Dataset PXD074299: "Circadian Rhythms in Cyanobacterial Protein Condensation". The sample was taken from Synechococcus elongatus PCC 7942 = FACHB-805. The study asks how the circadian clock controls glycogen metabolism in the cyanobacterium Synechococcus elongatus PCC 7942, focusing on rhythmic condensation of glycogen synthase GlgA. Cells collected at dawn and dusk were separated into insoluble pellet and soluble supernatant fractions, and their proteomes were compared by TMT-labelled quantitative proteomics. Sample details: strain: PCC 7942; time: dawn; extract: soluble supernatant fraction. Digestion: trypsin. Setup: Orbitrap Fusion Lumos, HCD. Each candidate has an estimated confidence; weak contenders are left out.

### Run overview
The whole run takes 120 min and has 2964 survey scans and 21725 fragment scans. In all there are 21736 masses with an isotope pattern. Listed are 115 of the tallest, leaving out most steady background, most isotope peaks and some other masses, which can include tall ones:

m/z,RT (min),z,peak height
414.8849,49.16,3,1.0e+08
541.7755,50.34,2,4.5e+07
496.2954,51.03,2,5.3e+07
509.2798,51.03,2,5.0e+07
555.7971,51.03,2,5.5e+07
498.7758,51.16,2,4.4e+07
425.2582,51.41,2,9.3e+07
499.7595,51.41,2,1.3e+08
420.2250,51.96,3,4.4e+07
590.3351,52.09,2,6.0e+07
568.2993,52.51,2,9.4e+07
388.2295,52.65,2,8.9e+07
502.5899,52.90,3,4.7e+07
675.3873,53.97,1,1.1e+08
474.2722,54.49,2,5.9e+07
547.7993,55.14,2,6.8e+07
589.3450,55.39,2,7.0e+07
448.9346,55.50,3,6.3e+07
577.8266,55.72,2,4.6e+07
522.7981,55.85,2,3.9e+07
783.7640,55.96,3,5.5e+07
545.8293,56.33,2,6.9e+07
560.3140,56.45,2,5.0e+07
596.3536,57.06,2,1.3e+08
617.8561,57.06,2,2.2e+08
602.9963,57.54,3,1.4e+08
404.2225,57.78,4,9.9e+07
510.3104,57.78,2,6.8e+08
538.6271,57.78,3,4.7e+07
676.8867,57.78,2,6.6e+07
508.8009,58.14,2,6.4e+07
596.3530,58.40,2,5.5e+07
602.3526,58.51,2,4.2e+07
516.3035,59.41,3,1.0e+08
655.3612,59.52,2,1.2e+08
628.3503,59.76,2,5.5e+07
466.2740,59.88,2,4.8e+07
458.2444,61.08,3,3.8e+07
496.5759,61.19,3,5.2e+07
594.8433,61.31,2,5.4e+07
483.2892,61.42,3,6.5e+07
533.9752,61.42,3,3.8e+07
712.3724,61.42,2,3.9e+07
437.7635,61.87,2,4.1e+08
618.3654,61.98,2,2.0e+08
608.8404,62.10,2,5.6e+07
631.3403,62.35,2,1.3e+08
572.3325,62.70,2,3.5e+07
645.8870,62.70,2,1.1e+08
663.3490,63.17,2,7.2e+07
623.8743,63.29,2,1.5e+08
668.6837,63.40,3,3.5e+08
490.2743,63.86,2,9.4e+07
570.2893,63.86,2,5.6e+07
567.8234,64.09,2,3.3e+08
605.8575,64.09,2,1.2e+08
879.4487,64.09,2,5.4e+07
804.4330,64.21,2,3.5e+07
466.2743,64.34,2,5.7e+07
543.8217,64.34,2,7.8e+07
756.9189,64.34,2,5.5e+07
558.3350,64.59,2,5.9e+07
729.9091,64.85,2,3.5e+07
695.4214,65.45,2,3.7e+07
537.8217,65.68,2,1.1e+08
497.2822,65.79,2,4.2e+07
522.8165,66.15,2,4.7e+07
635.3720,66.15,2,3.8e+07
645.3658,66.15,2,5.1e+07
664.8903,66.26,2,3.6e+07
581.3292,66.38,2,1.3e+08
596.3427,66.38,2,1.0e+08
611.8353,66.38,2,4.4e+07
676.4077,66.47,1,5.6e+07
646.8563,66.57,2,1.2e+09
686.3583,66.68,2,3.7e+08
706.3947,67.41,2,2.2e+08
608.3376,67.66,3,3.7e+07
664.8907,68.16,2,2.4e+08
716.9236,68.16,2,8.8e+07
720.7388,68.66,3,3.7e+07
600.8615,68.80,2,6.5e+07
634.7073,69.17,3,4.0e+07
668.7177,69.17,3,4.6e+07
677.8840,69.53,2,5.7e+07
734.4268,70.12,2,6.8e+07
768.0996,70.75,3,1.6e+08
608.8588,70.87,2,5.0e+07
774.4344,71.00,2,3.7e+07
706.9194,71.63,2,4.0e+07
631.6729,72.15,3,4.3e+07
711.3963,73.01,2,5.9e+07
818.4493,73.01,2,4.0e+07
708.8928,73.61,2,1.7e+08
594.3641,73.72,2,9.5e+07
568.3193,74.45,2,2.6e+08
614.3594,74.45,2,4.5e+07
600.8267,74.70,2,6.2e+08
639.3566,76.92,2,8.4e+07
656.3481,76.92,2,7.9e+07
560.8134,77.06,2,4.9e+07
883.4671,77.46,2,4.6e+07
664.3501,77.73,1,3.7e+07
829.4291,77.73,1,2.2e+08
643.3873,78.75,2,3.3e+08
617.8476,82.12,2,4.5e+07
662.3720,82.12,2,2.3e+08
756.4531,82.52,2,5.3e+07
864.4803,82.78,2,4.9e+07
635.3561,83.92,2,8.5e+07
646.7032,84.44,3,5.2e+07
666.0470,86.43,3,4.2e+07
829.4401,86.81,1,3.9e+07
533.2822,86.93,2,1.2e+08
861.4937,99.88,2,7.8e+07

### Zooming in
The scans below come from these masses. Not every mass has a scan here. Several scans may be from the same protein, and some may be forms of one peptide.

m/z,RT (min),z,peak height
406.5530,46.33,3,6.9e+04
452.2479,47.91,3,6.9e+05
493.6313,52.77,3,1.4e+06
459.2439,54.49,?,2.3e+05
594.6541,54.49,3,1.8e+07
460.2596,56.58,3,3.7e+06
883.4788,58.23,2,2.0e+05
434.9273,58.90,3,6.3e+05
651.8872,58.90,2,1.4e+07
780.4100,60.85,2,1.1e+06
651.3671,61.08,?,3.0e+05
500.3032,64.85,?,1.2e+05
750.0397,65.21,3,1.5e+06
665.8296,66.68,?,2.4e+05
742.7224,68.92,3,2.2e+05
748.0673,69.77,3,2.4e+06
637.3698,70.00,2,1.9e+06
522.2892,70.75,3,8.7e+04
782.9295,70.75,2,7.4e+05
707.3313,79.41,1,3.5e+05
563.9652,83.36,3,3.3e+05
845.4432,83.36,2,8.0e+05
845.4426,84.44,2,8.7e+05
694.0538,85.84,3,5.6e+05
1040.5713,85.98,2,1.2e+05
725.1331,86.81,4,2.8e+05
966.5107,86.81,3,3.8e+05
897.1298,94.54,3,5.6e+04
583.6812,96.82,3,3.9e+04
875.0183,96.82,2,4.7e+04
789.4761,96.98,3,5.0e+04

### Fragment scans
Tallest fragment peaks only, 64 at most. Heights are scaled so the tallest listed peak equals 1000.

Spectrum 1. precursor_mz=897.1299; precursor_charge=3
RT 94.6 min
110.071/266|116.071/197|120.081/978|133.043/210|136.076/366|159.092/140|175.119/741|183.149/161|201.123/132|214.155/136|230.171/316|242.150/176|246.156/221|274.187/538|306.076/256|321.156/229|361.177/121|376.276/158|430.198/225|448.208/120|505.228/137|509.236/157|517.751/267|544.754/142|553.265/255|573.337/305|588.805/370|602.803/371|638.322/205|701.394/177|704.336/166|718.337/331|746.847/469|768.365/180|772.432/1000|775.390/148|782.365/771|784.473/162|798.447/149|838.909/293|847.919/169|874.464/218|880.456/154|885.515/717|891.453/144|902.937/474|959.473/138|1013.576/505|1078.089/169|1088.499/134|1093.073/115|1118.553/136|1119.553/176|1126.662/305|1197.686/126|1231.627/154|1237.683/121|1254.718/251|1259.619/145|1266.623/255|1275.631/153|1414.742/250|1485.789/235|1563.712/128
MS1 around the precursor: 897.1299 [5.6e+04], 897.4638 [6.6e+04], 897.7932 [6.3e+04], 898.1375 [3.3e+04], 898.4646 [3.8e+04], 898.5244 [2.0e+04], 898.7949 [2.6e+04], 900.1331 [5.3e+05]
Annotation: y1 (175.12); y2 (274.19); y5 (573.34); y6 (701.39); y7 (772.43); y8 (885.52); y9 (1013.58); y10 (1126.66); y11 (1197.69); y12 (1254.72); y13 (1414.74); y14 (1485.79); y20 2+ (1093.07); b2 (505.23); b6 2+ (517.75); b7 2+ (553.27); b8 2+ (602.80); b9 (1275.63); b9 2+ (638.32); b10 2+ (718.34); b11 2+ (746.85); b12 (1563.71); b12 2+ (782.37); b13 2+ (838.91); b14 2+ (902.94); b15 2+ (959.47); y12-NH3 (1237.68); b6-NH3 2+ (509.24); b7-NH3 (1088.50); b7-NH3 2+ (544.75); precursor-NH3 3+ (891.45); int. LQ-CO (214.16); int. LQ (242.15); immonium F (120.08); immonium C(cam) (133.04); intact tag (230.17)
What it could be: {"[TMT6plex]-C[Carbamidomethyl]DRPFEAVAC[Carbamidomethyl]GALQLAQGLEVR": "confident, 99%"}
Source protein: DnaK protein-like (Synpcc7942_0111, Q31S26)

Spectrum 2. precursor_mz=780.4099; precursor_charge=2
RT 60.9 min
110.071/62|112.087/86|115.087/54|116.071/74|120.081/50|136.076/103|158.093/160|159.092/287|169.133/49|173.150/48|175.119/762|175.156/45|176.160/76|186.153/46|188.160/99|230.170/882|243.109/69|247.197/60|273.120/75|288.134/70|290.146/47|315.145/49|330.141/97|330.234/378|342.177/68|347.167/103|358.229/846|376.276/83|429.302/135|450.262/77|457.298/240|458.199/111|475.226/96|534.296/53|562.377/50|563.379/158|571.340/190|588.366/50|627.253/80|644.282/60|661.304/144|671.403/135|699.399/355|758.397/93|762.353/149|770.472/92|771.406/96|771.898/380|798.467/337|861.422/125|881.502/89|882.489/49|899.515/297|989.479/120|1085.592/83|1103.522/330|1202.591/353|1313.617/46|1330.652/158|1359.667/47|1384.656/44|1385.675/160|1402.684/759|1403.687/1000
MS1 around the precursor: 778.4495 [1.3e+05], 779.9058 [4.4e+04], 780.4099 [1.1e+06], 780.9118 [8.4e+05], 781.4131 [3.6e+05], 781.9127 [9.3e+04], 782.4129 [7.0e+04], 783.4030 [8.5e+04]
Annotation: y1 (175.12); y2 (290.15); y3 (347.17); y4 (475.23); y5 (661.30); y6 (762.35); y7 (861.42); y8 (989.48); y9 (1103.52); y10 (1202.59); b1 (358.23); b2 (457.30); b3 (571.34); b4 (699.40); b5 (798.47); b6 (899.52); b7 (1085.59); y1-NH3 (158.09); y2-NH3 (273.12); y3-NH3 (330.14); y4-NH3 (458.20); y5-NH3 (644.28); b6-H2O (881.50); b6-NH3 (882.49); a1 (330.23); a2 (429.30); a4 (671.40); a5 (770.47); precursor-H2O 2+ (771.41); precursor-NH3 2+ (771.90); int. NQ (243.11); int. TW (288.13); int. WQ (315.15); int. VNQ (342.18); immonium R-NH3 (112.09); immonium W (159.09); intact tag (230.17)
What it could be: {"[TMT6plex]-QVNQVTWQGDR": "confident, 99%"}
Source protein: Amine oxidase domain-containing protein (Synpcc7942_0132, Q31S05)

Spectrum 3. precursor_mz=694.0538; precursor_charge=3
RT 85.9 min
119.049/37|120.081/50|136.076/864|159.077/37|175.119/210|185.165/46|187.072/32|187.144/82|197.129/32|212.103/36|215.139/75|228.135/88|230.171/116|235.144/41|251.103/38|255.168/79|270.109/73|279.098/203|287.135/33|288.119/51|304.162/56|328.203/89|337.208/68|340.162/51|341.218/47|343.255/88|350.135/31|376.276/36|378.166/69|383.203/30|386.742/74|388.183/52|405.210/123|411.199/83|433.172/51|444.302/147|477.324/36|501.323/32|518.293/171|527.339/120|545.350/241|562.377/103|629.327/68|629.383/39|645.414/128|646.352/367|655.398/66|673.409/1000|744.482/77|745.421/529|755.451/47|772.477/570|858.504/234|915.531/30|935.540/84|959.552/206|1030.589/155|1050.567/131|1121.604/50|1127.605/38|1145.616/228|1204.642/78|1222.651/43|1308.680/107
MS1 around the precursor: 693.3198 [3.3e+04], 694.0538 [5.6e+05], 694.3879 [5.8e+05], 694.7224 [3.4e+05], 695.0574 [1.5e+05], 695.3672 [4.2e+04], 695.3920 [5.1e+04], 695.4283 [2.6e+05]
Annotation: y1 (175.12); y2 (304.16); y3 (405.21); y4 (518.29); y5 (646.35); y6 (745.42); y7 (858.50); y8 (959.55); y9 (1030.59); y10 (1145.62); y11 (1308.68); b1 (343.26); b2 (444.30); b3 (545.35); b4 (673.41); b5 (772.48); b6 (935.54); b7 (1050.57); b8 (1121.60); b9 (1222.65); y2-NH3 (287.14); y3-NH3 (388.18); y5-NH3 (629.33); y10-H2O (1127.61); b3-H2O (527.34); b4-H2O (655.40); b5-NH3 (755.45); b9-H2O (1204.64); a4 (645.41); a5 (744.48); int. DA-CO (159.08); int. DA (187.07); int. TL-CO (187.14); int. TL-H2O (197.13); int. TL (215.14); int. QV (228.14); int. YD-CO (251.10); int. DAT-H2O (270.11); int. YD (279.10); int. DAT (288.12); int. LVQ (341.22); int. YDA (350.14); int. VYD (378.17); immonium Y (136.08); intact tag (230.17)
What it could be: {"[TMT6plex]-LTTQVYDATLVQLTER": "confident, 99%"}
Source protein: NAD(P)H-quinone oxidoreductase chain 4 2 (ndhD2, Q31LR3)

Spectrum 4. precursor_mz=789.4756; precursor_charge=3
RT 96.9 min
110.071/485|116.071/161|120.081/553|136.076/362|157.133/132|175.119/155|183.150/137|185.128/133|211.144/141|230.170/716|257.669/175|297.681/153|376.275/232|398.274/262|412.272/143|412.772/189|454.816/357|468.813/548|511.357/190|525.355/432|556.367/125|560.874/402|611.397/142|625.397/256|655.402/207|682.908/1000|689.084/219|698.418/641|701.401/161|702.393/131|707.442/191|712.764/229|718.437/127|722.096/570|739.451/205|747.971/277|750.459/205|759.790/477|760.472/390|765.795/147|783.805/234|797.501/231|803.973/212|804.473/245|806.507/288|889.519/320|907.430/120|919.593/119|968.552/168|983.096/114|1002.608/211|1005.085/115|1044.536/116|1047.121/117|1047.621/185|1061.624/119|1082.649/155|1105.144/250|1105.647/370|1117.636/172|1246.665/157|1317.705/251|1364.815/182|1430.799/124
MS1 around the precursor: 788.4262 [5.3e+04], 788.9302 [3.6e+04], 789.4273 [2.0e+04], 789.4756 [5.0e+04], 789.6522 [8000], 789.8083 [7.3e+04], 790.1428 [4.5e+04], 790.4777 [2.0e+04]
Annotation: y5 (760.47); y6 (889.52); y7 (1002.61); y8 (1117.64); y9 (1246.67); y10 (1317.71); y11 (1430.80); y16 2+ (1005.09); b3 2+ (257.67); b6 2+ (412.27); b7 2+ (468.81); b8 2+ (525.36); b9 2+ (560.87); b10 2+ (625.40); b11 (1364.82); b11 2+ (682.91); b12 2+ (739.45); b13 2+ (803.97); b15 2+ (1047.12); b16 2+ (1082.65); y2-H2O (185.13); b4-NH3 2+ (297.68); b5-NH3 (707.44); b6-NH3 (806.51); b7-NH3 (919.59); precursor-NH3 3+ (783.81); int. PL-CO (183.15); int. PL (211.14); intact tag (230.17); b13 2+ 13C (804.47); b15 2+ 13C (1047.62)
What it could be: {"[TMT6plex]-AGRPLVIIAEDIEK[TMT6plex]EALA": "confident, 99%"}
Source protein: Chaperonin GroEL (groEL, P22879)

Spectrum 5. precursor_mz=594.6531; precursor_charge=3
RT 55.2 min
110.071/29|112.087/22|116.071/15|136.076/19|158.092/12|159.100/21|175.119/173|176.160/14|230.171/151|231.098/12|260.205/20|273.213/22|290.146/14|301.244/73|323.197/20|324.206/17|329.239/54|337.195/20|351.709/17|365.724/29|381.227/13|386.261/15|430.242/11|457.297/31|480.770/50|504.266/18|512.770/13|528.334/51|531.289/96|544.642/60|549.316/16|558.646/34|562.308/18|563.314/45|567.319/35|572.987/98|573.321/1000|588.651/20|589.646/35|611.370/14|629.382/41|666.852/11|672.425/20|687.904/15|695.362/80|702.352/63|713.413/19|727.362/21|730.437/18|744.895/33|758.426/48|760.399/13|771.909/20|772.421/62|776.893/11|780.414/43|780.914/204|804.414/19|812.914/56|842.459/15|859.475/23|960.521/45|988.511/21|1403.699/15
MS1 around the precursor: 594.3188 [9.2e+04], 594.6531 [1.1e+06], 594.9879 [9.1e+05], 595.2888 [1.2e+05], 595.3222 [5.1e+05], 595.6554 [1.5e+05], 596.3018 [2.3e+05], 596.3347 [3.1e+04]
Annotation: y1 (175.12); y2 (290.15); y3 2+ (324.21); y6 2+ (512.77); y11 2+ (727.36); b1 (329.24); b2 (386.26); b3 (457.30); b4 (528.33); b5 (629.38); b6 (758.43); b7 (859.48); b8 (988.51); b11 2+ (804.41); y1-NH3 (158.09); y6-CH4SO 2+ (480.77); y11-CH4SO 2+ (695.36); b5-H2O (611.37); a1 (301.24); a6 (730.44); a8 (960.52); precursor-CH4SO 3+ (573.32); precursor-H2O 3+ (588.65); immonium R-NH3 (112.09); intact tag (230.17)
What it could be: {"[TMT6plex]-VGAATETEM[Oxidation]K[TMT6plex]DR": "confident, 99%"}
Source protein: Chaperonin GroEL (groEL, P22879)

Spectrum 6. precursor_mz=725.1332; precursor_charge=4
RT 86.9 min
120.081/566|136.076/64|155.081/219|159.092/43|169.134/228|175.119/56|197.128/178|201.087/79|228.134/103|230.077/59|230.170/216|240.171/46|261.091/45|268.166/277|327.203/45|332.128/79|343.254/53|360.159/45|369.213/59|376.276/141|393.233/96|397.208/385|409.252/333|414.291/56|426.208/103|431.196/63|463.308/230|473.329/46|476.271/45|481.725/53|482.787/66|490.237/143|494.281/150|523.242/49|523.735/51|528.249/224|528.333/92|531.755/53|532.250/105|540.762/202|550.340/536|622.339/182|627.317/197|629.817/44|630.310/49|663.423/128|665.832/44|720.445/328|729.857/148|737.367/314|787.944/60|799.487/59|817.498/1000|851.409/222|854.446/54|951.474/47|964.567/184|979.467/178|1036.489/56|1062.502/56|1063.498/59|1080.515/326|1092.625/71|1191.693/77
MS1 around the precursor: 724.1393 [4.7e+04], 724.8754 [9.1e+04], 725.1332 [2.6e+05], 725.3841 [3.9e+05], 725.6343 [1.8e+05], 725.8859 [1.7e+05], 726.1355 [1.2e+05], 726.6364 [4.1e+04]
Annotation: y1 (376.28); y2 (463.31); y3 (550.34); y4 (663.42); y5 (720.45); y6 (817.50); y6 2+ (409.25); y7 (964.57); y7 2+ (482.79); y8 (1092.63); y9 (1191.69); b1 (393.23); b2 (494.28); b3 (622.34); b4 (737.37); b5 (851.41); b6 (979.47); b7 (1080.52); y6-H2O (799.49); b2-H2O (476.27); b7-H2O (1062.50); b7-NH3 (1063.50); a6 (951.47); int. PG (155.08); int. PV-CO (169.13); int. PV (197.13); int. AE (201.09); int. VQ (228.13); int. DN (230.08); int. EM (261.09); int. PVA (268.17); int. VVQ (327.20); int. AEM (332.13); int. EMV (360.16); int. TPVA (369.21); int. PVAE (397.21); int. VAEM (431.20); int. PVAEM (528.25); int. PVAEMV (627.32); immonium F (120.08); immonium Y (136.08); intact tag (230.17)
What it could be: {"[TMT6plex]-YTQDNQTPVAEMVVQFPGLSSK[TMT6plex]": "confident, 99%"}
Source protein: Single-stranded DNA-binding protein (Synpcc7942_0079, Q31S58)

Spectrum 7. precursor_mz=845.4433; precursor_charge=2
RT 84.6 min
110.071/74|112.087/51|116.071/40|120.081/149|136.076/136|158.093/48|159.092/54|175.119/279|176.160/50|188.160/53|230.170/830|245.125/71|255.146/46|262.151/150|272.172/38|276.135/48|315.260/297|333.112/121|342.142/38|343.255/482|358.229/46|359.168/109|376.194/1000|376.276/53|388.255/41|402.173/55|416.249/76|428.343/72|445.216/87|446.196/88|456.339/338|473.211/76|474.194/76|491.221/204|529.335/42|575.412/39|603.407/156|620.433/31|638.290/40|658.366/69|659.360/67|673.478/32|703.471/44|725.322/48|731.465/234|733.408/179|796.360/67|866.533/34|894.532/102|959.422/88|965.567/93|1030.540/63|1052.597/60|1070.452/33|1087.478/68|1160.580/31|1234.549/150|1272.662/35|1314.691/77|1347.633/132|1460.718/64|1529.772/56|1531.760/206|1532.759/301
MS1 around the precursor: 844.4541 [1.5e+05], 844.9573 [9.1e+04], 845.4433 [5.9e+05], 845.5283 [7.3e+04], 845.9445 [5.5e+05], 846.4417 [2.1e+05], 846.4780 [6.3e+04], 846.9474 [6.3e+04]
Annotation: y1 (175.12); y2 (262.15); y3 (376.19); y4 (491.22); y5 (638.29); y6 (725.32); y7 (796.36); y8 (959.42); y9 (1087.48); y10 (1234.55); y11 (1347.63); b1 (343.26); b2 (456.34); b3 (603.41); b4 (731.47); b5 (894.53); b6 (965.57); b7 (1052.60); b9 (1314.69); y1-NH3 (158.09); y2-NH3 (245.13); y3-NH3 (359.17); y4-H2O (473.21); y4-NH3 (474.19); y9-NH3 (1070.45); a1 (315.26); a2 (428.34); a3 (575.41); a4 (703.47); a5 (866.53); int. FQ (276.14); immonium R-NH3 (112.09); immonium F (120.08); immonium Y (136.08); intact tag (230.17)
What it could be: {"[TMT6plex]-LIFQYASFN[Deamidated]NSR": "confident, 99%"}
Source protein: Photosystem II protein D1 2 (psbA2, P04997) (or a close relative)

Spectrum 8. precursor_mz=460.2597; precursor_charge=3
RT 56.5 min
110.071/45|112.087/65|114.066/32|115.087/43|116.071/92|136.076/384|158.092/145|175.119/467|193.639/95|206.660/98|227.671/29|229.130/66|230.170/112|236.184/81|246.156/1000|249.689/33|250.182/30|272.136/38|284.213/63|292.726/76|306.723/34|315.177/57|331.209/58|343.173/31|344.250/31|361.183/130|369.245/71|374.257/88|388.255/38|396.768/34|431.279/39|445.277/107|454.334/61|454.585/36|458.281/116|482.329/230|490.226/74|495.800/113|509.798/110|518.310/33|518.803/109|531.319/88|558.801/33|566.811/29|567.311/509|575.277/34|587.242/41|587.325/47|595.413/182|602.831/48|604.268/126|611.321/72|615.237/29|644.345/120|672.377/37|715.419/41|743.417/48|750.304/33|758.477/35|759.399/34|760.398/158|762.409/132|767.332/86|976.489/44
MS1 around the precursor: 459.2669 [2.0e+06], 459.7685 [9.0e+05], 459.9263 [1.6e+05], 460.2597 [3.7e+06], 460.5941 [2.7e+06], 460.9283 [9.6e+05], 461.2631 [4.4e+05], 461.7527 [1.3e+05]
Annotation: y1 (175.12); y2 (246.16); y3 (361.18); y4 (490.23); y5 (604.27); y6 (767.33); b1 2+ (193.64); b2 2+ (250.18); b3 2+ (306.72); b4 2+ (388.26); b5 2+ (445.28); b6 2+ (509.80); b7 2+ (567.31); b8 2+ (602.83); y1-NH3 (158.09); y2-NH3 (229.13); y3-H2O (343.17); y5-NH3 (587.24); y6-NH3 (750.30); b2-NH3 (482.33); b3-NH3 (595.41); b4-NH3 (758.48); b7-NH3 2+ (558.80); precursor-NH3 3+ (454.59); immonium R-NH3 (112.09); immonium Y (136.08); intact tag (230.17)
What it could be: {"[TMT6plex]-RIIYNEN[Deamidated]AR": "confident, 99%"}
Source protein: Chaperonin GroEL (groEL, P22879)

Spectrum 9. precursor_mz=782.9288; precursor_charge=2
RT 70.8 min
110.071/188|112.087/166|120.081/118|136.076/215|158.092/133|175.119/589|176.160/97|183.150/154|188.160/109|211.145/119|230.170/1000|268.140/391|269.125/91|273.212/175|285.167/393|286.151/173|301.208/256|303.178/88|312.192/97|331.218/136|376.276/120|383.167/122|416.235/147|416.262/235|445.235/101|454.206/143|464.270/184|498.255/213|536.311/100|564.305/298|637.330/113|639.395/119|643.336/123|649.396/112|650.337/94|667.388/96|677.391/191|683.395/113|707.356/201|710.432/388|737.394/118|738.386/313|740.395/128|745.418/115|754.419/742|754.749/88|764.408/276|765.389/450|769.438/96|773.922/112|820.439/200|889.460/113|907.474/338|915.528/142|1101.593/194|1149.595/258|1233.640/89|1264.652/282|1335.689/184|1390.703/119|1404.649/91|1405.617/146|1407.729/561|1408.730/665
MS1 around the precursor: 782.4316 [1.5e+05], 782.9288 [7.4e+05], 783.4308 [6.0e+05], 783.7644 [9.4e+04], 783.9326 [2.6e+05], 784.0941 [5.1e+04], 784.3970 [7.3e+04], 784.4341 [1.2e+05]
Annotation: y1 (175.12); y2 (303.18); y3 (416.26); y6 (745.42); y8 (915.53); y10 (1101.59); y11 (1264.65); b1 (301.21); b2 (464.27); b4 (650.34); b5 (707.36); b6 (820.44); b7 (907.47); b9 (1149.60); y1-NH3 (158.09); y2-H2O (285.17); y2-NH3 (286.15); b7-H2O (889.46); a1 (273.21); precursor-H2O 2+ (773.92); immonium R-NH3 (112.09); immonium Y (136.08); intact tag (230.17)
What it could be: {"[TMT6plex]-AYGEGLSIEIQR": "confident, 99%"}
Source protein: Amine oxidase domain-containing protein (Synpcc7942_0132, Q31S05)

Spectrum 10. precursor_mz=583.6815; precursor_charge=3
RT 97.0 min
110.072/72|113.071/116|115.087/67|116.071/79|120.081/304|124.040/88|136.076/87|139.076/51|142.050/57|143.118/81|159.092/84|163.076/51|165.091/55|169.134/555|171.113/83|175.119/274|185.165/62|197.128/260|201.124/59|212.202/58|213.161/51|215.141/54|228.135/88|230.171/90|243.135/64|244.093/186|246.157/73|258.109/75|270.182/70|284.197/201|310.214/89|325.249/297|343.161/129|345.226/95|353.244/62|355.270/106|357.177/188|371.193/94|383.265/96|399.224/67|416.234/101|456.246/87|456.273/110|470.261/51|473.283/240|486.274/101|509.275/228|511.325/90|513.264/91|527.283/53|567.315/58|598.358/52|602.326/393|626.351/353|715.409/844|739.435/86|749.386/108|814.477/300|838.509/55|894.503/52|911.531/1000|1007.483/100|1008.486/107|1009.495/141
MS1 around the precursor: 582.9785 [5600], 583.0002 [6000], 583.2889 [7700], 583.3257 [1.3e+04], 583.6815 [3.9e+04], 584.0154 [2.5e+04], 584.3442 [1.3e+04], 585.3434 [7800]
Annotation: y1 (175.12); y2 (246.16); y3 (345.23); y4 (473.28); y5 (602.33); y6 (715.41); y7 (814.48); y8 (911.53); y8 2+ (456.27); b2 (171.11); b3 (284.20); b4 (383.27); b5 (511.33); b6 (626.35); b7 (739.44); b8 (838.51); y8-NH3 (894.50); a2 (143.12); a4 (355.27); a6 (598.36); int. VP-CO (169.13); int. LV-CO (185.17); int. VP (197.13); int. LV (213.16); int. LE-CO (215.14); int. VQ (228.14); int. LE (243.14); int. QD (244.09); int. EQ (258.11); int. GLV (270.18); int. LVP (310.21); int. VQD (343.16); int. QDL (357.18); int. LEQ (371.19); int. LVQD (456.25); int. VLEQ (470.26); int. PVLEQ (567.32)
What it could be: {"IGLVQDLVPVLEQVAR": "confident, 99%"}
Source protein: Chaperonin GroEL (groEL, P22879)

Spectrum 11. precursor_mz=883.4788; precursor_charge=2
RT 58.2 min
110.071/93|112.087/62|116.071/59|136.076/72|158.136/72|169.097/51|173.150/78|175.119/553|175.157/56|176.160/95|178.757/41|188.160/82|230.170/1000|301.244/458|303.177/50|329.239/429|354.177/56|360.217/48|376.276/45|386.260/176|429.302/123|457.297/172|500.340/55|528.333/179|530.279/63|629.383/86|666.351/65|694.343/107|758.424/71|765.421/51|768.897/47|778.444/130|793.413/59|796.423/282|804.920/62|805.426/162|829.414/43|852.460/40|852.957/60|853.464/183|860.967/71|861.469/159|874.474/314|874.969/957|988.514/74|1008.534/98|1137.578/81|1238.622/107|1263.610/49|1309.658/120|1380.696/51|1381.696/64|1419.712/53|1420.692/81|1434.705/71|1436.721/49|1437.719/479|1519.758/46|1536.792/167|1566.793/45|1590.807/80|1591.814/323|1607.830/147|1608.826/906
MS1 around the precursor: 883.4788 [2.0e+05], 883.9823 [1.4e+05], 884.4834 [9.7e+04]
Compared with scan 5, the neutral mass is about 15.99 Da lighter. Shared peaks include scan 5's b1, b2, b3, b4, b5, b6, b8 and y1. Shifted by that mass, divided by the ion's charge: that scan's b11 2+ to 796.42.
Annotation: y1 (175.12); y4 (778.44); y6 (1008.53); y7 (1137.58); y8 (1238.62); y9 (1309.66); y10 (1380.70); y11 (1437.72); b1 (329.24); b2 (386.26); b3 (457.30); b4 (528.33); b5 (629.38); b6 (758.42); b8 (988.51); b11 2+ (796.42); y11-H2O (1419.71); y11-NH3 (1420.69); a1 (301.24); a3 (429.30); a4 (500.34); precursor-H2O 2+ (874.47); precursor-NH3 2+ (874.97); immonium R-NH3 (112.09); intact tag (230.17); y10 13C (1381.70)
What it could be: {"[TMT6plex]-VGAATETEMK[TMT6plex]DR": "confident, 99%"}
Source protein: Chaperonin GroEL (groEL, P22879)

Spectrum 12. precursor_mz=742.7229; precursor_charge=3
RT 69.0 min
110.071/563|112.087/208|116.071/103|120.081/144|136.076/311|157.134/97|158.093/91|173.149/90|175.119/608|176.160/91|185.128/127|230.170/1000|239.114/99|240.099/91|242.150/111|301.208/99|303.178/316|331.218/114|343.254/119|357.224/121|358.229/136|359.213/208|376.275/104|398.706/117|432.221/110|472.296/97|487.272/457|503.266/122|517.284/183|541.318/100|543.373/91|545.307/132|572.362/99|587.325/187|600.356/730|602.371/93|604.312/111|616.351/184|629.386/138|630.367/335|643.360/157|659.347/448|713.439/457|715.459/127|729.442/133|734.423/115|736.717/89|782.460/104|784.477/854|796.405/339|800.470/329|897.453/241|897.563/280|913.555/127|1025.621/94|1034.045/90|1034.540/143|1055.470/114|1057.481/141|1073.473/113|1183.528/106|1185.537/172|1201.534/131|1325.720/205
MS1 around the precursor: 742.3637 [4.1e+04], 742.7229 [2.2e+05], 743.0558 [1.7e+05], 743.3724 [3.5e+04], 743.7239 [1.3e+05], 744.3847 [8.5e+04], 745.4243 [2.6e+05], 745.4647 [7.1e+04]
Annotation: nothing assigned
What it could be: no peptide assigned

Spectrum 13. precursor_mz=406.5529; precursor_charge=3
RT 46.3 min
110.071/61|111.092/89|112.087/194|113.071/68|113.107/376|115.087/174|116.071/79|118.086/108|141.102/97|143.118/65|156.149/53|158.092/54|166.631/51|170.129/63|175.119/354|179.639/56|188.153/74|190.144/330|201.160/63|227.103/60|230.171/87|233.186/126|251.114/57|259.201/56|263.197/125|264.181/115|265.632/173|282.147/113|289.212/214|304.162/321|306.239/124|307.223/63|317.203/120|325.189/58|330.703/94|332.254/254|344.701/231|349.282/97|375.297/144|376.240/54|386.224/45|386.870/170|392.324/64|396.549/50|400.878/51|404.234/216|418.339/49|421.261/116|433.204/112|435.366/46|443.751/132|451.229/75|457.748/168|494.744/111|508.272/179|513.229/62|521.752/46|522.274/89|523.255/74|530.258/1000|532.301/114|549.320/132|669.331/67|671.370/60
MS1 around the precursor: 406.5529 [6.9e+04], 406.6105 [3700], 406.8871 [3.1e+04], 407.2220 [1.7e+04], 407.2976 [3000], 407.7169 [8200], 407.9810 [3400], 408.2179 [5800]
Annotation: y1 (175.12); y2 (304.16); y3 (433.20); y4 (530.26); y4 2+ (265.63); y7 2+ (451.23); b1 (317.20); b2 (404.23); b4 2+ (344.70); b6 2+ (457.75); b7 2+ (522.27); y1-NH3 (158.09); y4-NH3 (513.23); y5-NH3 (669.33); b2-H2O (386.22); b4-NH3 (671.37); a2 (376.24); precursor-NH3 3+ (400.88); int. PE (227.10); immonium R-NH3 (112.09); intact tag (230.17)
What it could be: {"[TMT6plex]-SSQRPEER": "confident, 99%"}
Source protein: DUF1980 domain-containing protein (Synpcc7942_0435, Q31R52)

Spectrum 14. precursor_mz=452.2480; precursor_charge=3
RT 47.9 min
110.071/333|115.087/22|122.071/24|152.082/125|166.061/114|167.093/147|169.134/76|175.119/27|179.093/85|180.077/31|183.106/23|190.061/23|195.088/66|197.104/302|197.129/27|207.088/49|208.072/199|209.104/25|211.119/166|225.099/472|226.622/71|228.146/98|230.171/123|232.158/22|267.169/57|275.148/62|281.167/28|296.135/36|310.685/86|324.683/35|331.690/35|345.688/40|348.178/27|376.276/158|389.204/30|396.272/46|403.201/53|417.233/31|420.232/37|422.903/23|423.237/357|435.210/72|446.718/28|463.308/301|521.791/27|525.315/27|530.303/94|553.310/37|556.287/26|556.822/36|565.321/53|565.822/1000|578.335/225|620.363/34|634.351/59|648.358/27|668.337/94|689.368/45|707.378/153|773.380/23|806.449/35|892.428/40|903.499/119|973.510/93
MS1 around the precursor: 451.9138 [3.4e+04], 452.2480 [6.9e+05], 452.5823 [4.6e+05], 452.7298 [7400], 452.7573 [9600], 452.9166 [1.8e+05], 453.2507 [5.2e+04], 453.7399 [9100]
Annotation: y1 (376.28); y2 (463.31); y2 2+ (232.16); y3 (578.34); y4 (707.38); y5 (806.45); y6 (903.50); y7 2+ (530.30); y8 2+ (565.82); y9 2+ (634.35); y9 3+ (423.24); b2 (225.10); b3 (296.14); b4 2+ (226.62); b5 2+ (275.15); b6 (648.36); b6 2+ (324.68); b7 2+ (389.20); b8 (892.43); b8 2+ (446.72); y4-H2O (689.37); y7-NH3 2+ (521.79); y8-H2O 2+ (556.82); b2-H2O (207.09); b4-NH3 (435.21); a2 (197.10); a6 (620.36); int. PV-CO (169.13); int. PV (197.13); int. HA (209.10); int. AR (228.15); immonium H (110.07); intact tag (230.17)
What it could be: {"SHARPVEDSK[TMT6plex]": "confident, 99%"}
Source protein: Chaperonin GroEL (groEL, P22879)

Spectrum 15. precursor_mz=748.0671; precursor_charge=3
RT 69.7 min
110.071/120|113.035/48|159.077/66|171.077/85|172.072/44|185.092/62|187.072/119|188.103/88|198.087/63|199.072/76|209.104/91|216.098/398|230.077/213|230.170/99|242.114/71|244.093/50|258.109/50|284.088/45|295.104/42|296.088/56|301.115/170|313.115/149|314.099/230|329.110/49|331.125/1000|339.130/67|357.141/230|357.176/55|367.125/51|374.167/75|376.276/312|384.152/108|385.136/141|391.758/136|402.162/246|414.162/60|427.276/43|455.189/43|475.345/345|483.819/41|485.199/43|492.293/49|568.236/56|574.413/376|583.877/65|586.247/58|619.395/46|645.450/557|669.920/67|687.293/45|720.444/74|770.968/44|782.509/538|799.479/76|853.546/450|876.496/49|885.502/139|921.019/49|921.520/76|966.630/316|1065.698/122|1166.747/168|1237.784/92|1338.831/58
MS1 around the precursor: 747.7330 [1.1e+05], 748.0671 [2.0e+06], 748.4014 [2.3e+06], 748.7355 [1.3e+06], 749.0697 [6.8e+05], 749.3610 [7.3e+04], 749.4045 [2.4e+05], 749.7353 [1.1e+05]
Annotation: y1 (376.28); y2 (475.35); y3 (574.41); y4 (645.45); y5 (782.51); y5 2+ (391.76); y6 (853.55); y6 2+ (427.28); y7 (966.63); y7 2+ (483.82); y8 (1065.70); y9 (1166.75); y9 2+ (583.88); y10 (1237.78); y10 2+ (619.40); y11 (1338.83); y11 2+ (669.92); y12 2+ (720.44); y13 2+ (770.97); y14 2+ (799.48); y16 2+ (885.50); y17 2+ (921.02); b2 (216.10); b3 (331.13); b4 (402.16); y16-H2O 2+ (876.50); b2-H2O (198.09); b2-NH3 (199.07); b3-H2O (313.12); b3-NH3 (314.10); b4-H2O (384.15); b4-NH3 (385.14); b5-H2O (455.19); a2 (188.10); a4 (374.17); int. GT (159.08); int. DA (187.07); int. AH (209.10); int. ND (230.08); int. AGD (244.09); int. DAA (258.11); int. NDA (301.12); immonium H (110.07); intact tag (230.17); y17 2+ 13C (921.52)
What it could be: {"TNDAAGDGTTTATVLAHAVVK[TMT6plex]": "confident, 99%"}
Source protein: Chaperonin GroEL (groEL, P22879)

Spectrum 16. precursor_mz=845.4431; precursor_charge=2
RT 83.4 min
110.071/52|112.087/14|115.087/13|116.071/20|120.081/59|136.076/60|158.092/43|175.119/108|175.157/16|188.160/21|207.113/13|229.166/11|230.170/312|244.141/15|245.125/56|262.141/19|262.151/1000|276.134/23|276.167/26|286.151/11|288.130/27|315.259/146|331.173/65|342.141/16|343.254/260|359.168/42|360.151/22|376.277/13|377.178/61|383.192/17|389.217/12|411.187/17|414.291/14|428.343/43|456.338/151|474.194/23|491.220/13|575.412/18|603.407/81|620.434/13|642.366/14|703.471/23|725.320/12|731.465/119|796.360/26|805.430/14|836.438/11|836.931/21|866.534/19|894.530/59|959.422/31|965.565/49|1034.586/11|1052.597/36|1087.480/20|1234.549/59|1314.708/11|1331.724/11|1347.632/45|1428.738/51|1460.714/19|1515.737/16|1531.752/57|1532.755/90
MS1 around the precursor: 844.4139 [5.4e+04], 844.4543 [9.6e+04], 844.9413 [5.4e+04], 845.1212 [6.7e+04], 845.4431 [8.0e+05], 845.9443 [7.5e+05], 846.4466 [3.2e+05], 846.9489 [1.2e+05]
Same precursor as scan 7. A modification may sit on another residue here, which would move the fragments between the two sites. Recurring here: that scan's y2, y4, y6, y7, y8, y9, y10 and y11.
Annotation: y1 (175.12); y2 (262.15); y3 (377.18); y4 (491.22); y6 (725.32); y7 (796.36); y8 (959.42); y9 (1087.48); y10 (1234.55); y11 (1347.63); b1 (343.25); b2 (456.34); b3 (603.41); b4 (731.47); b5 (894.53); b6 (965.57); b7 (1052.60); b10 (1428.74); y1-NH3 (158.09); y2-H2O (244.14); y2-NH3 (245.13); y3-H2O (359.17); y3-NH3 (360.15); y4-NH3 (474.19); b7-H2O (1034.59); a1 (315.26); a2 (428.34); a3 (575.41); a4 (703.47); a5 (866.53); precursor-H2O 2+ (836.44); precursor-NH3 2+ (836.93); int. FQ (276.13); int. IFQ (389.22); immonium R-NH3 (112.09); immonium F (120.08); immonium Y (136.08); intact tag (230.17)
What it could be: {"[TMT6plex]-LIFQYASFNN[Deamidated]SR": "confident, 99%"}
Source protein: Photosystem II protein D1 2 (psbA2, P04997) (or a close relative)

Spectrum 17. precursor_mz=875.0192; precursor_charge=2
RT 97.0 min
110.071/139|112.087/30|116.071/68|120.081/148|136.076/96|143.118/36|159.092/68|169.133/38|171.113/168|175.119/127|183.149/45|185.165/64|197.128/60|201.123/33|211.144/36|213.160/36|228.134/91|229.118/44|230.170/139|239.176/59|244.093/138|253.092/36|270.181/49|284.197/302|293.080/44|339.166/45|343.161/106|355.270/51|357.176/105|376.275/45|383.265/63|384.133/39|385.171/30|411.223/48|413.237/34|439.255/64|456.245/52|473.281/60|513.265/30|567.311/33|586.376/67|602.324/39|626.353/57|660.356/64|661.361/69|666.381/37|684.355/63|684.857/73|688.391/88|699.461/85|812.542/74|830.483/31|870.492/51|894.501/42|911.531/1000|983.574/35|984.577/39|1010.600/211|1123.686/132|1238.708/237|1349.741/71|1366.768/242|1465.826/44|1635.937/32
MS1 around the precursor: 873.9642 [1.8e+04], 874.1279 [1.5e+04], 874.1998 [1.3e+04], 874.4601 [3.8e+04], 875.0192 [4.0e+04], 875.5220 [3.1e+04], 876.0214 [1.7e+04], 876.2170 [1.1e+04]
The same neutral mass as scan 10, in a different charge state and at about the same time. Recurring here: scan 10's b2, b3, b4, b6, y1, y4, y5 and y8.
Annotation: y1 (175.12); y4 (473.28); y5 (602.32); y8 (911.53); y9 (1010.60); y10 (1123.69); y11 (1238.71); y12 (1366.77); y13 (1465.83); y15 (1635.94); b2 (171.11); b3 (284.20); b4 (383.27); b6 (626.35); y8-NH3 (894.50); y12-NH3 (1349.74); a2 (143.12); a4 (355.27); int. VP-CO (169.13); int. LV-CO (185.17); int. VP (197.13); int. DL-CO (201.12); int. LV (213.16); int. VQ (228.13); int. DL (229.12); int. QD (244.09); int. GLV (270.18); int. VQD (343.16); int. QDL (357.18); int. PVLE (439.26); int. LVQD (456.25); int. PVLEQ (567.31); int. PVLEQV (666.38); immonium R-NH3 (112.09)
What it could be: {"IGLVQDLVPVLEQVAR": "confident, 99%"}
Source protein: Chaperonin GroEL (groEL, P22879)

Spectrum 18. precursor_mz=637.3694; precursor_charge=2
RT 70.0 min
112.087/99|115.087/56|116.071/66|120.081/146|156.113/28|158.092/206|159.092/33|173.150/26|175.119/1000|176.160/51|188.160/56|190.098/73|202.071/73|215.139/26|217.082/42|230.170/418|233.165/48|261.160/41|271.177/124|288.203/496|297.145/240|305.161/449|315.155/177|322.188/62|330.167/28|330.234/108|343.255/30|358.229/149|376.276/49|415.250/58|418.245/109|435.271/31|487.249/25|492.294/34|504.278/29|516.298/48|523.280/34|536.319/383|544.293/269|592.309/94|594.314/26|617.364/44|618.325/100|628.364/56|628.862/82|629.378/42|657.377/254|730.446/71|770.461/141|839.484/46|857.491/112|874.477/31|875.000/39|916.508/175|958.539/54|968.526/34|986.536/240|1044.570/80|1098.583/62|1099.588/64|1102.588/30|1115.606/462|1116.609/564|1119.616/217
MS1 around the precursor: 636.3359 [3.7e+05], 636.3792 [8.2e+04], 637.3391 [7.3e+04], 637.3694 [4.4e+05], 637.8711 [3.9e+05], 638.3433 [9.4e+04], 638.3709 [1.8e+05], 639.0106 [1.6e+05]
Annotation: y1 (175.12); y2 (288.20); y4 (504.28); y5 (617.36); y6 (730.45); y8 (916.51); b1 (358.23); b2 (415.25); b3 (544.29); b4 (657.38); b5 (770.46); b6 (857.49); b7 (986.54); y1-NH3 (158.09); y2-NH3 (271.18); y4-NH3 (487.25); b6-H2O (839.48); b7-H2O (968.53); a1 (330.23); a3 (516.30); a4 (629.38); a7 (958.54); precursor-H2O 2+ (628.36); precursor-NH3 2+ (628.86); int. SE (217.08); int. LSE (330.17); immonium R-NH3 (112.09); intact tag (230.17)
What it could be: {"[TMT6plex]-QGEILSELR": "confident, 99%"}
Source protein: LPS export ABC transporter periplasmic protein LptC (Synpcc7942_1144, Q31P45)

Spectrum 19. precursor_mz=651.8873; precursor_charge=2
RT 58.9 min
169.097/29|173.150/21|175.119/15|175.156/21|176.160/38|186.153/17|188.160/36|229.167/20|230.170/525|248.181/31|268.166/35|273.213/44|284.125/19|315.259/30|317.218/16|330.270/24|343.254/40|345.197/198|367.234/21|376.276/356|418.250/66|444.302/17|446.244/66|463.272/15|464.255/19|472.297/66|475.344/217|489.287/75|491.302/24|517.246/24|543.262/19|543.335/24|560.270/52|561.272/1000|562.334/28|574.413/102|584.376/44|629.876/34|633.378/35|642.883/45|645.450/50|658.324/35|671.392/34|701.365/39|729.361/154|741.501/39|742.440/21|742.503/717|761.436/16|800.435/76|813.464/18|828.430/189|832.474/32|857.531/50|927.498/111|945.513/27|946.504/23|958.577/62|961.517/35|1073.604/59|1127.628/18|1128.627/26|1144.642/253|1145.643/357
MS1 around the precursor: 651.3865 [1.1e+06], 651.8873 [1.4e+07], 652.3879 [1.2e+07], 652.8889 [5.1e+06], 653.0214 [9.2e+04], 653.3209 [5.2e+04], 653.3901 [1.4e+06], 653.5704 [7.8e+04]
Annotation: y1 (376.28); y2 (475.34); y3 (574.41); y4 (645.45); y5 (742.50); y6 (857.53); y7 (958.58); b1 (345.20); b2 (446.24); b3 (561.27); b4 (658.32); b5 (729.36); b6 (828.43); b7 (927.50); b3-H2O (543.26); a2 (418.25); a5 (701.37); a6 (800.44); precursor-H2O 2+ (642.88); int. PA (169.10); int. PAV (268.17); int. DPA (284.13); int. PAVV (367.23); intact tag (230.17)
What it could be: {"[TMT6plex]-DTDPAVVK[TMT6plex]": "confident, 99%"}
Source protein: Uncharacterized protein mut3D (mut3D, O05160)

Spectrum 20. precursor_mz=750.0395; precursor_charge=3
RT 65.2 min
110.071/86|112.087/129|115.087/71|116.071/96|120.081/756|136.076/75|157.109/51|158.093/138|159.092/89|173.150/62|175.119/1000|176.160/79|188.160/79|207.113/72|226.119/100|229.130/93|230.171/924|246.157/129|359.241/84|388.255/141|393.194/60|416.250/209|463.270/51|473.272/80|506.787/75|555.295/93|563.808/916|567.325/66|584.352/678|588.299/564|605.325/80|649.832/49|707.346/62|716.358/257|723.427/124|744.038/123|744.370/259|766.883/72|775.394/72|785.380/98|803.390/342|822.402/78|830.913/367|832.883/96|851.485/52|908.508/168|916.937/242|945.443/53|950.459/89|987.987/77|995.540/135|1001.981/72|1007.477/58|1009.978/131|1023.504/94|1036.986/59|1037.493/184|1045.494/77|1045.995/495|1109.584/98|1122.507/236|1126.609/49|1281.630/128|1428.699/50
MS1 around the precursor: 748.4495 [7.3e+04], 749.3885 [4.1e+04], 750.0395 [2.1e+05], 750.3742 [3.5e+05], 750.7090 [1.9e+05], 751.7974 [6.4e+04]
Annotation: y1 (175.12); y2 (246.16); y3 (359.24); y5 (584.35); y8 2+ (463.27); y9 2+ (506.79); y10 (1126.61); y10 2+ (563.81); y12 2+ (649.83); y14 2+ (766.88); y15 2+ (830.91); y17 2+ (916.94); b1 (416.25); b2 (473.27); b3 (588.30); b4 (716.36); b5 (803.39); b6 (950.46); b7 (1007.48); b8 (1122.51); b13 2+ (832.88); b15 2+ (945.44); b16 2+ (1001.98); b17 2+ (1037.49); y1-H2O (157.11); y1-NH3 (158.09); y2-NH3 (229.13); y5-NH3 (567.33); y6-NH3 (723.43); y7-NH3 (851.49); y8-NH3 (908.51); y9-NH3 (995.54); y10-NH3 (1109.58); y10-NH3 2+ (555.30); y12-NH3 (1281.63); y13-NH3 (1428.70); y15-NH3 2+ (822.40); b5-H2O (785.38); a1 (388.26); a5 (775.39); precursor-H2O 3+ (744.04); precursor-NH3 3+ (744.37); int. PQ (226.12); immonium R-NH3 (112.09); immonium F (120.08); immonium W (159.09); intact tag (230.17)
What it could be: {"[TMT6plex]-WGDQSFGDNSGQRPQLAR": "confident, 99%"}
Source protein: DnaK protein-like (Synpcc7942_0111, Q31S26)

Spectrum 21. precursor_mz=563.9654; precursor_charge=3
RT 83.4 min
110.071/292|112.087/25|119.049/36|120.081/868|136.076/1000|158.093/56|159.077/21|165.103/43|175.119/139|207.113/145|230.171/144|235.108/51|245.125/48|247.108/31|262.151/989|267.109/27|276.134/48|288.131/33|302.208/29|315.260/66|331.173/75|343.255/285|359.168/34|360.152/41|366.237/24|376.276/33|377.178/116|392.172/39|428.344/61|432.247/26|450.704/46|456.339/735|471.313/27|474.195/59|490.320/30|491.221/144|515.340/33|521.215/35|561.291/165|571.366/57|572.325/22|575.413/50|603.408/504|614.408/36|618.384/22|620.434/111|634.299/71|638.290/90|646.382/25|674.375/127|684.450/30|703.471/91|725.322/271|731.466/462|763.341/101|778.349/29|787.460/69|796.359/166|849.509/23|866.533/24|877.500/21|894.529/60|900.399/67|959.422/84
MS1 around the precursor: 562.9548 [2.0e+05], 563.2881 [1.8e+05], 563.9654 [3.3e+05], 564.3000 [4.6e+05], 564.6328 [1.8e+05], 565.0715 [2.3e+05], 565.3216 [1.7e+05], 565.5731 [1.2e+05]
Same neutral mass as scan 7, at another charge. A modification may sit on another residue here, which would move the fragments between the two sites. The peaks in common include scan 7's b5, y1, y2, y4, y5, y6, y7 and y8.
Annotation: y1 (175.12); y2 (262.15); y3 (377.18); y4 (491.22); y5 (638.29); y6 (725.32); y7 (796.36); y8 (959.42); b1 (343.26); b2 (456.34); b3 (603.41); b4 (731.47); b5 (894.53); y1-NH3 (158.09); y2-NH3 (245.13); y3-H2O (359.17); y3-NH3 (360.15); y4-NH3 (474.20); y7-H2O (778.35); b5-NH3 (877.50); a1 (315.26); a2 (428.34); a3 (575.41); a4 (703.47); a5 (866.53); int. AS (159.08); int. YA-CO (207.11); int. YA (235.11); int. FQ (276.13); immonium R-NH3 (112.09); immonium F (120.08); immonium Y (136.08); intact tag (230.17)
What it could be: {"[TMT6plex]-LIFQYASFNN[Deamidated]SR": "confident, 99%"}
Source protein: Photosystem II protein D1 2 (psbA2, P04997) (or a close relative)

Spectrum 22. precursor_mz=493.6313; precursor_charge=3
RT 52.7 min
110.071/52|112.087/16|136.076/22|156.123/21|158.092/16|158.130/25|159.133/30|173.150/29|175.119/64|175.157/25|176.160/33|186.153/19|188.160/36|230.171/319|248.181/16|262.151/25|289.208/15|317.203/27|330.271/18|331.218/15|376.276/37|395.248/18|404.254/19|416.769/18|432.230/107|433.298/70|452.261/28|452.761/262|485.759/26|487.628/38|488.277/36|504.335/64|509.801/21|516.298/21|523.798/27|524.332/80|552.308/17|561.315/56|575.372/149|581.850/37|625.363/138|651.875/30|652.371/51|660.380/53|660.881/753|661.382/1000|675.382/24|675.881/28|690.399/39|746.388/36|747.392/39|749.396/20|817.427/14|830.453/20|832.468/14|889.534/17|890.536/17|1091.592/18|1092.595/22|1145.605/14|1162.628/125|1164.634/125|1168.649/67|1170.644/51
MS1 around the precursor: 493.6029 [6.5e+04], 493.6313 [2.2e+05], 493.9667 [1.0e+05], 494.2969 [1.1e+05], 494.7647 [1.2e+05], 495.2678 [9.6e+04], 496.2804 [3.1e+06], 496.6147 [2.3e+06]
Annotation: y1 (376.28); y2 (433.30); y3 (504.34); y4 (575.37); y5 (690.40); y6 2+ (524.33); y7 2+ (581.85); b1 (317.20); b2 (432.23); b3 2+ (395.25); b4 2+ (452.76); b5 2+ (488.28); b6 2+ (523.80); b7 2+ (552.31); a1 (289.21); precursor-H2O 3+ (487.63); intact tag (230.17)
What it could be: {"[TMT6plex]-SDK[TMT6plex]DAAGK[TMT6plex]": "confident, 99%"}
Source protein: Photosystem I reaction center subunit III (psaF, P31083)

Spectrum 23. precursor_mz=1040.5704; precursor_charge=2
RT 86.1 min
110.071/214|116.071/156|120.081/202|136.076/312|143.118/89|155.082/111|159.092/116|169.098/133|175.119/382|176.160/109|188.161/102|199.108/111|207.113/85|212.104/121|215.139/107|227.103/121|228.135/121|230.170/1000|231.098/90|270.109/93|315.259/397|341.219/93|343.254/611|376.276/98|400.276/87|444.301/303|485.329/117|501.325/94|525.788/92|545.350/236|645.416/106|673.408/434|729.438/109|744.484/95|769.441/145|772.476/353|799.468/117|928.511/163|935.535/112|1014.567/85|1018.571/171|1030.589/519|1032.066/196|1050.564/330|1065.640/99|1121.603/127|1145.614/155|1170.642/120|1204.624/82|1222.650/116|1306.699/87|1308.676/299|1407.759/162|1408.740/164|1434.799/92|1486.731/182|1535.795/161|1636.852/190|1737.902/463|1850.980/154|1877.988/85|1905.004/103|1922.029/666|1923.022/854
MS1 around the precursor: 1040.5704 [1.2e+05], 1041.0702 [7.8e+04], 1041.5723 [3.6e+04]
Same neutral mass as scan 3, in a different charge state and at about the same time. The peaks in common include scan 3's b6, b7, b8, b9, y1, y9, y10 and y11.
Annotation: y1 (175.12); y9 (1030.59); y10 (1145.61); y11 (1308.68); y12 (1407.76); y13 (1535.80); y14 (1636.85); y15 (1737.90); b1 (343.25); b2 (444.30); b3 (545.35); b4 (673.41); b5 (772.48); b6 (935.54); b7 (1050.56); b8 (1121.60); b9 (1222.65); b11 (1434.80); a1 (315.26); a4 (645.42); a5 (744.48); precursor-NH3 2+ (1032.07); int. TL (215.14); int. QV (228.14); int. TE (231.10); int. LVQ (341.22); immonium Y (136.08); intact tag (230.17); y12 13C (1408.74)
What it could be: {"[TMT6plex]-LTTQVYDATLVQLTER": "probable, 90%"}
Source protein: NAD(P)H-quinone oxidoreductase chain 4 2 (ndhD2, Q31LR3)

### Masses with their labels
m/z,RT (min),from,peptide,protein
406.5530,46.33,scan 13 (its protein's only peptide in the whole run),[TMT6plex]-SSQRPEER,DUF1980 domain-containing protein (Q31R52) (rests on one peptide)
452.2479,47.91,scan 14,SHARPVEDSK[TMT6plex],groEL
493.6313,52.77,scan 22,[TMT6plex]-SDK[TMT6plex]DAAGK[TMT6plex],psaF
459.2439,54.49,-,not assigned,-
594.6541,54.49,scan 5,[TMT6plex]-VGAATETEM[Oxidation]K[TMT6plex]DR,groEL
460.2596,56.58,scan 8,[TMT6plex]-RIIYNEN[Deamidated]AR,groEL
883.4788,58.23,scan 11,[TMT6plex]-VGAATETEMK[TMT6plex]DR,groEL
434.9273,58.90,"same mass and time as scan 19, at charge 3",[TMT6plex]-DTDPAVVK[TMT6plex],mut3D
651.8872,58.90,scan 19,[TMT6plex]-DTDPAVVK[TMT6plex],mut3D
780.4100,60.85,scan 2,[TMT6plex]-QVNQVTWQGDR,Amine oxidase domain-containing protein (Q31S05)
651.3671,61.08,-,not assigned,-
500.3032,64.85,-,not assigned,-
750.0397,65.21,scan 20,[TMT6plex]-WGDQSFGDNSGQRPQLAR,DnaK protein-like (Q31S26)
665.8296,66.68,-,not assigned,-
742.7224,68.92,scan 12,not assigned,-
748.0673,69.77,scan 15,TNDAAGDGTTTATVLAHAVVK[TMT6plex],groEL
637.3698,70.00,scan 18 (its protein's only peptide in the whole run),[TMT6plex]-QGEILSELR,LPS export ABC transporter periplasmic protein LptC (Q31P45) (rests on one peptide)
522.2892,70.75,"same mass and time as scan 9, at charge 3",[TMT6plex]-AYGEGLSIEIQR,Amine oxidase domain-containing protein (Q31S05)
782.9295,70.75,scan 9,[TMT6plex]-AYGEGLSIEIQR,Amine oxidase domain-containing protein (Q31S05)
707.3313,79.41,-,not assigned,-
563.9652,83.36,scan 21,[TMT6plex]-LIFQYASFNN[Deamidated]SR,psbA2 (or a close relative)
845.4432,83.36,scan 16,[TMT6plex]-LIFQYASFNN[Deamidated]SR,psbA2 (or a close relative)
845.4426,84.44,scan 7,[TMT6plex]-LIFQYASFN[Deamidated]NSR,psbA2 (or a close relative)
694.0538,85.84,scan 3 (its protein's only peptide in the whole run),[TMT6plex]-LTTQVYDATLVQLTER,ndhD2 (rests on one peptide)
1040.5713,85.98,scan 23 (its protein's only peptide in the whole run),[TMT6plex]-LTTQVYDATLVQLTER,ndhD2 (rests on one peptide)
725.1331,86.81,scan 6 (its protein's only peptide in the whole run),[TMT6plex]-YTQDNQTPVAEMVVQFPGLSSK[TMT6plex],Single-stranded DNA-binding protein (Q31S58) (rests on one peptide)
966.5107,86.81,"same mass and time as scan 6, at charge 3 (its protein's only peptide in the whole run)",[TMT6plex]-YTQDNQTPVAEMVVQFPGLSSK[TMT6plex],Single-stranded DNA-binding protein (Q31S58) (rests on one peptide)
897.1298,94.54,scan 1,[TMT6plex]-C[Carbamidomethyl]DRPFEAVAC[Carbamidomethyl]GALQLAQGLEVR,DnaK protein-like (Q31S26)
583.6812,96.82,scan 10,IGLVQDLVPVLEQVAR,groEL
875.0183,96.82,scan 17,IGLVQDLVPVLEQVAR,groEL
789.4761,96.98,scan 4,[TMT6plex]-AGRPLVIIAEDIEK[TMT6plex]EALA,groEL

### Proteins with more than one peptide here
- Scans 1 and 20: 2 peptides of DnaK protein-like (Synpcc7942_0111, Q31S26). These scans cover residues 210-227 and 364-385 of its 531 residues.
- Scans 2 and 9: 2 peptides of Amine oxidase domain-containing protein (Synpcc7942_0132, Q31S05). These scans cover residues 120-142 of its 349 residues.
- Scans 4, 5, 8, 10, 11, 14, 15 and 17: 6 peptides of Chaperonin GroEL (groEL, P22879). These scans cover residues 4-12, 80-100, 132-141, 226-259 and 379-390 of its 544 residues.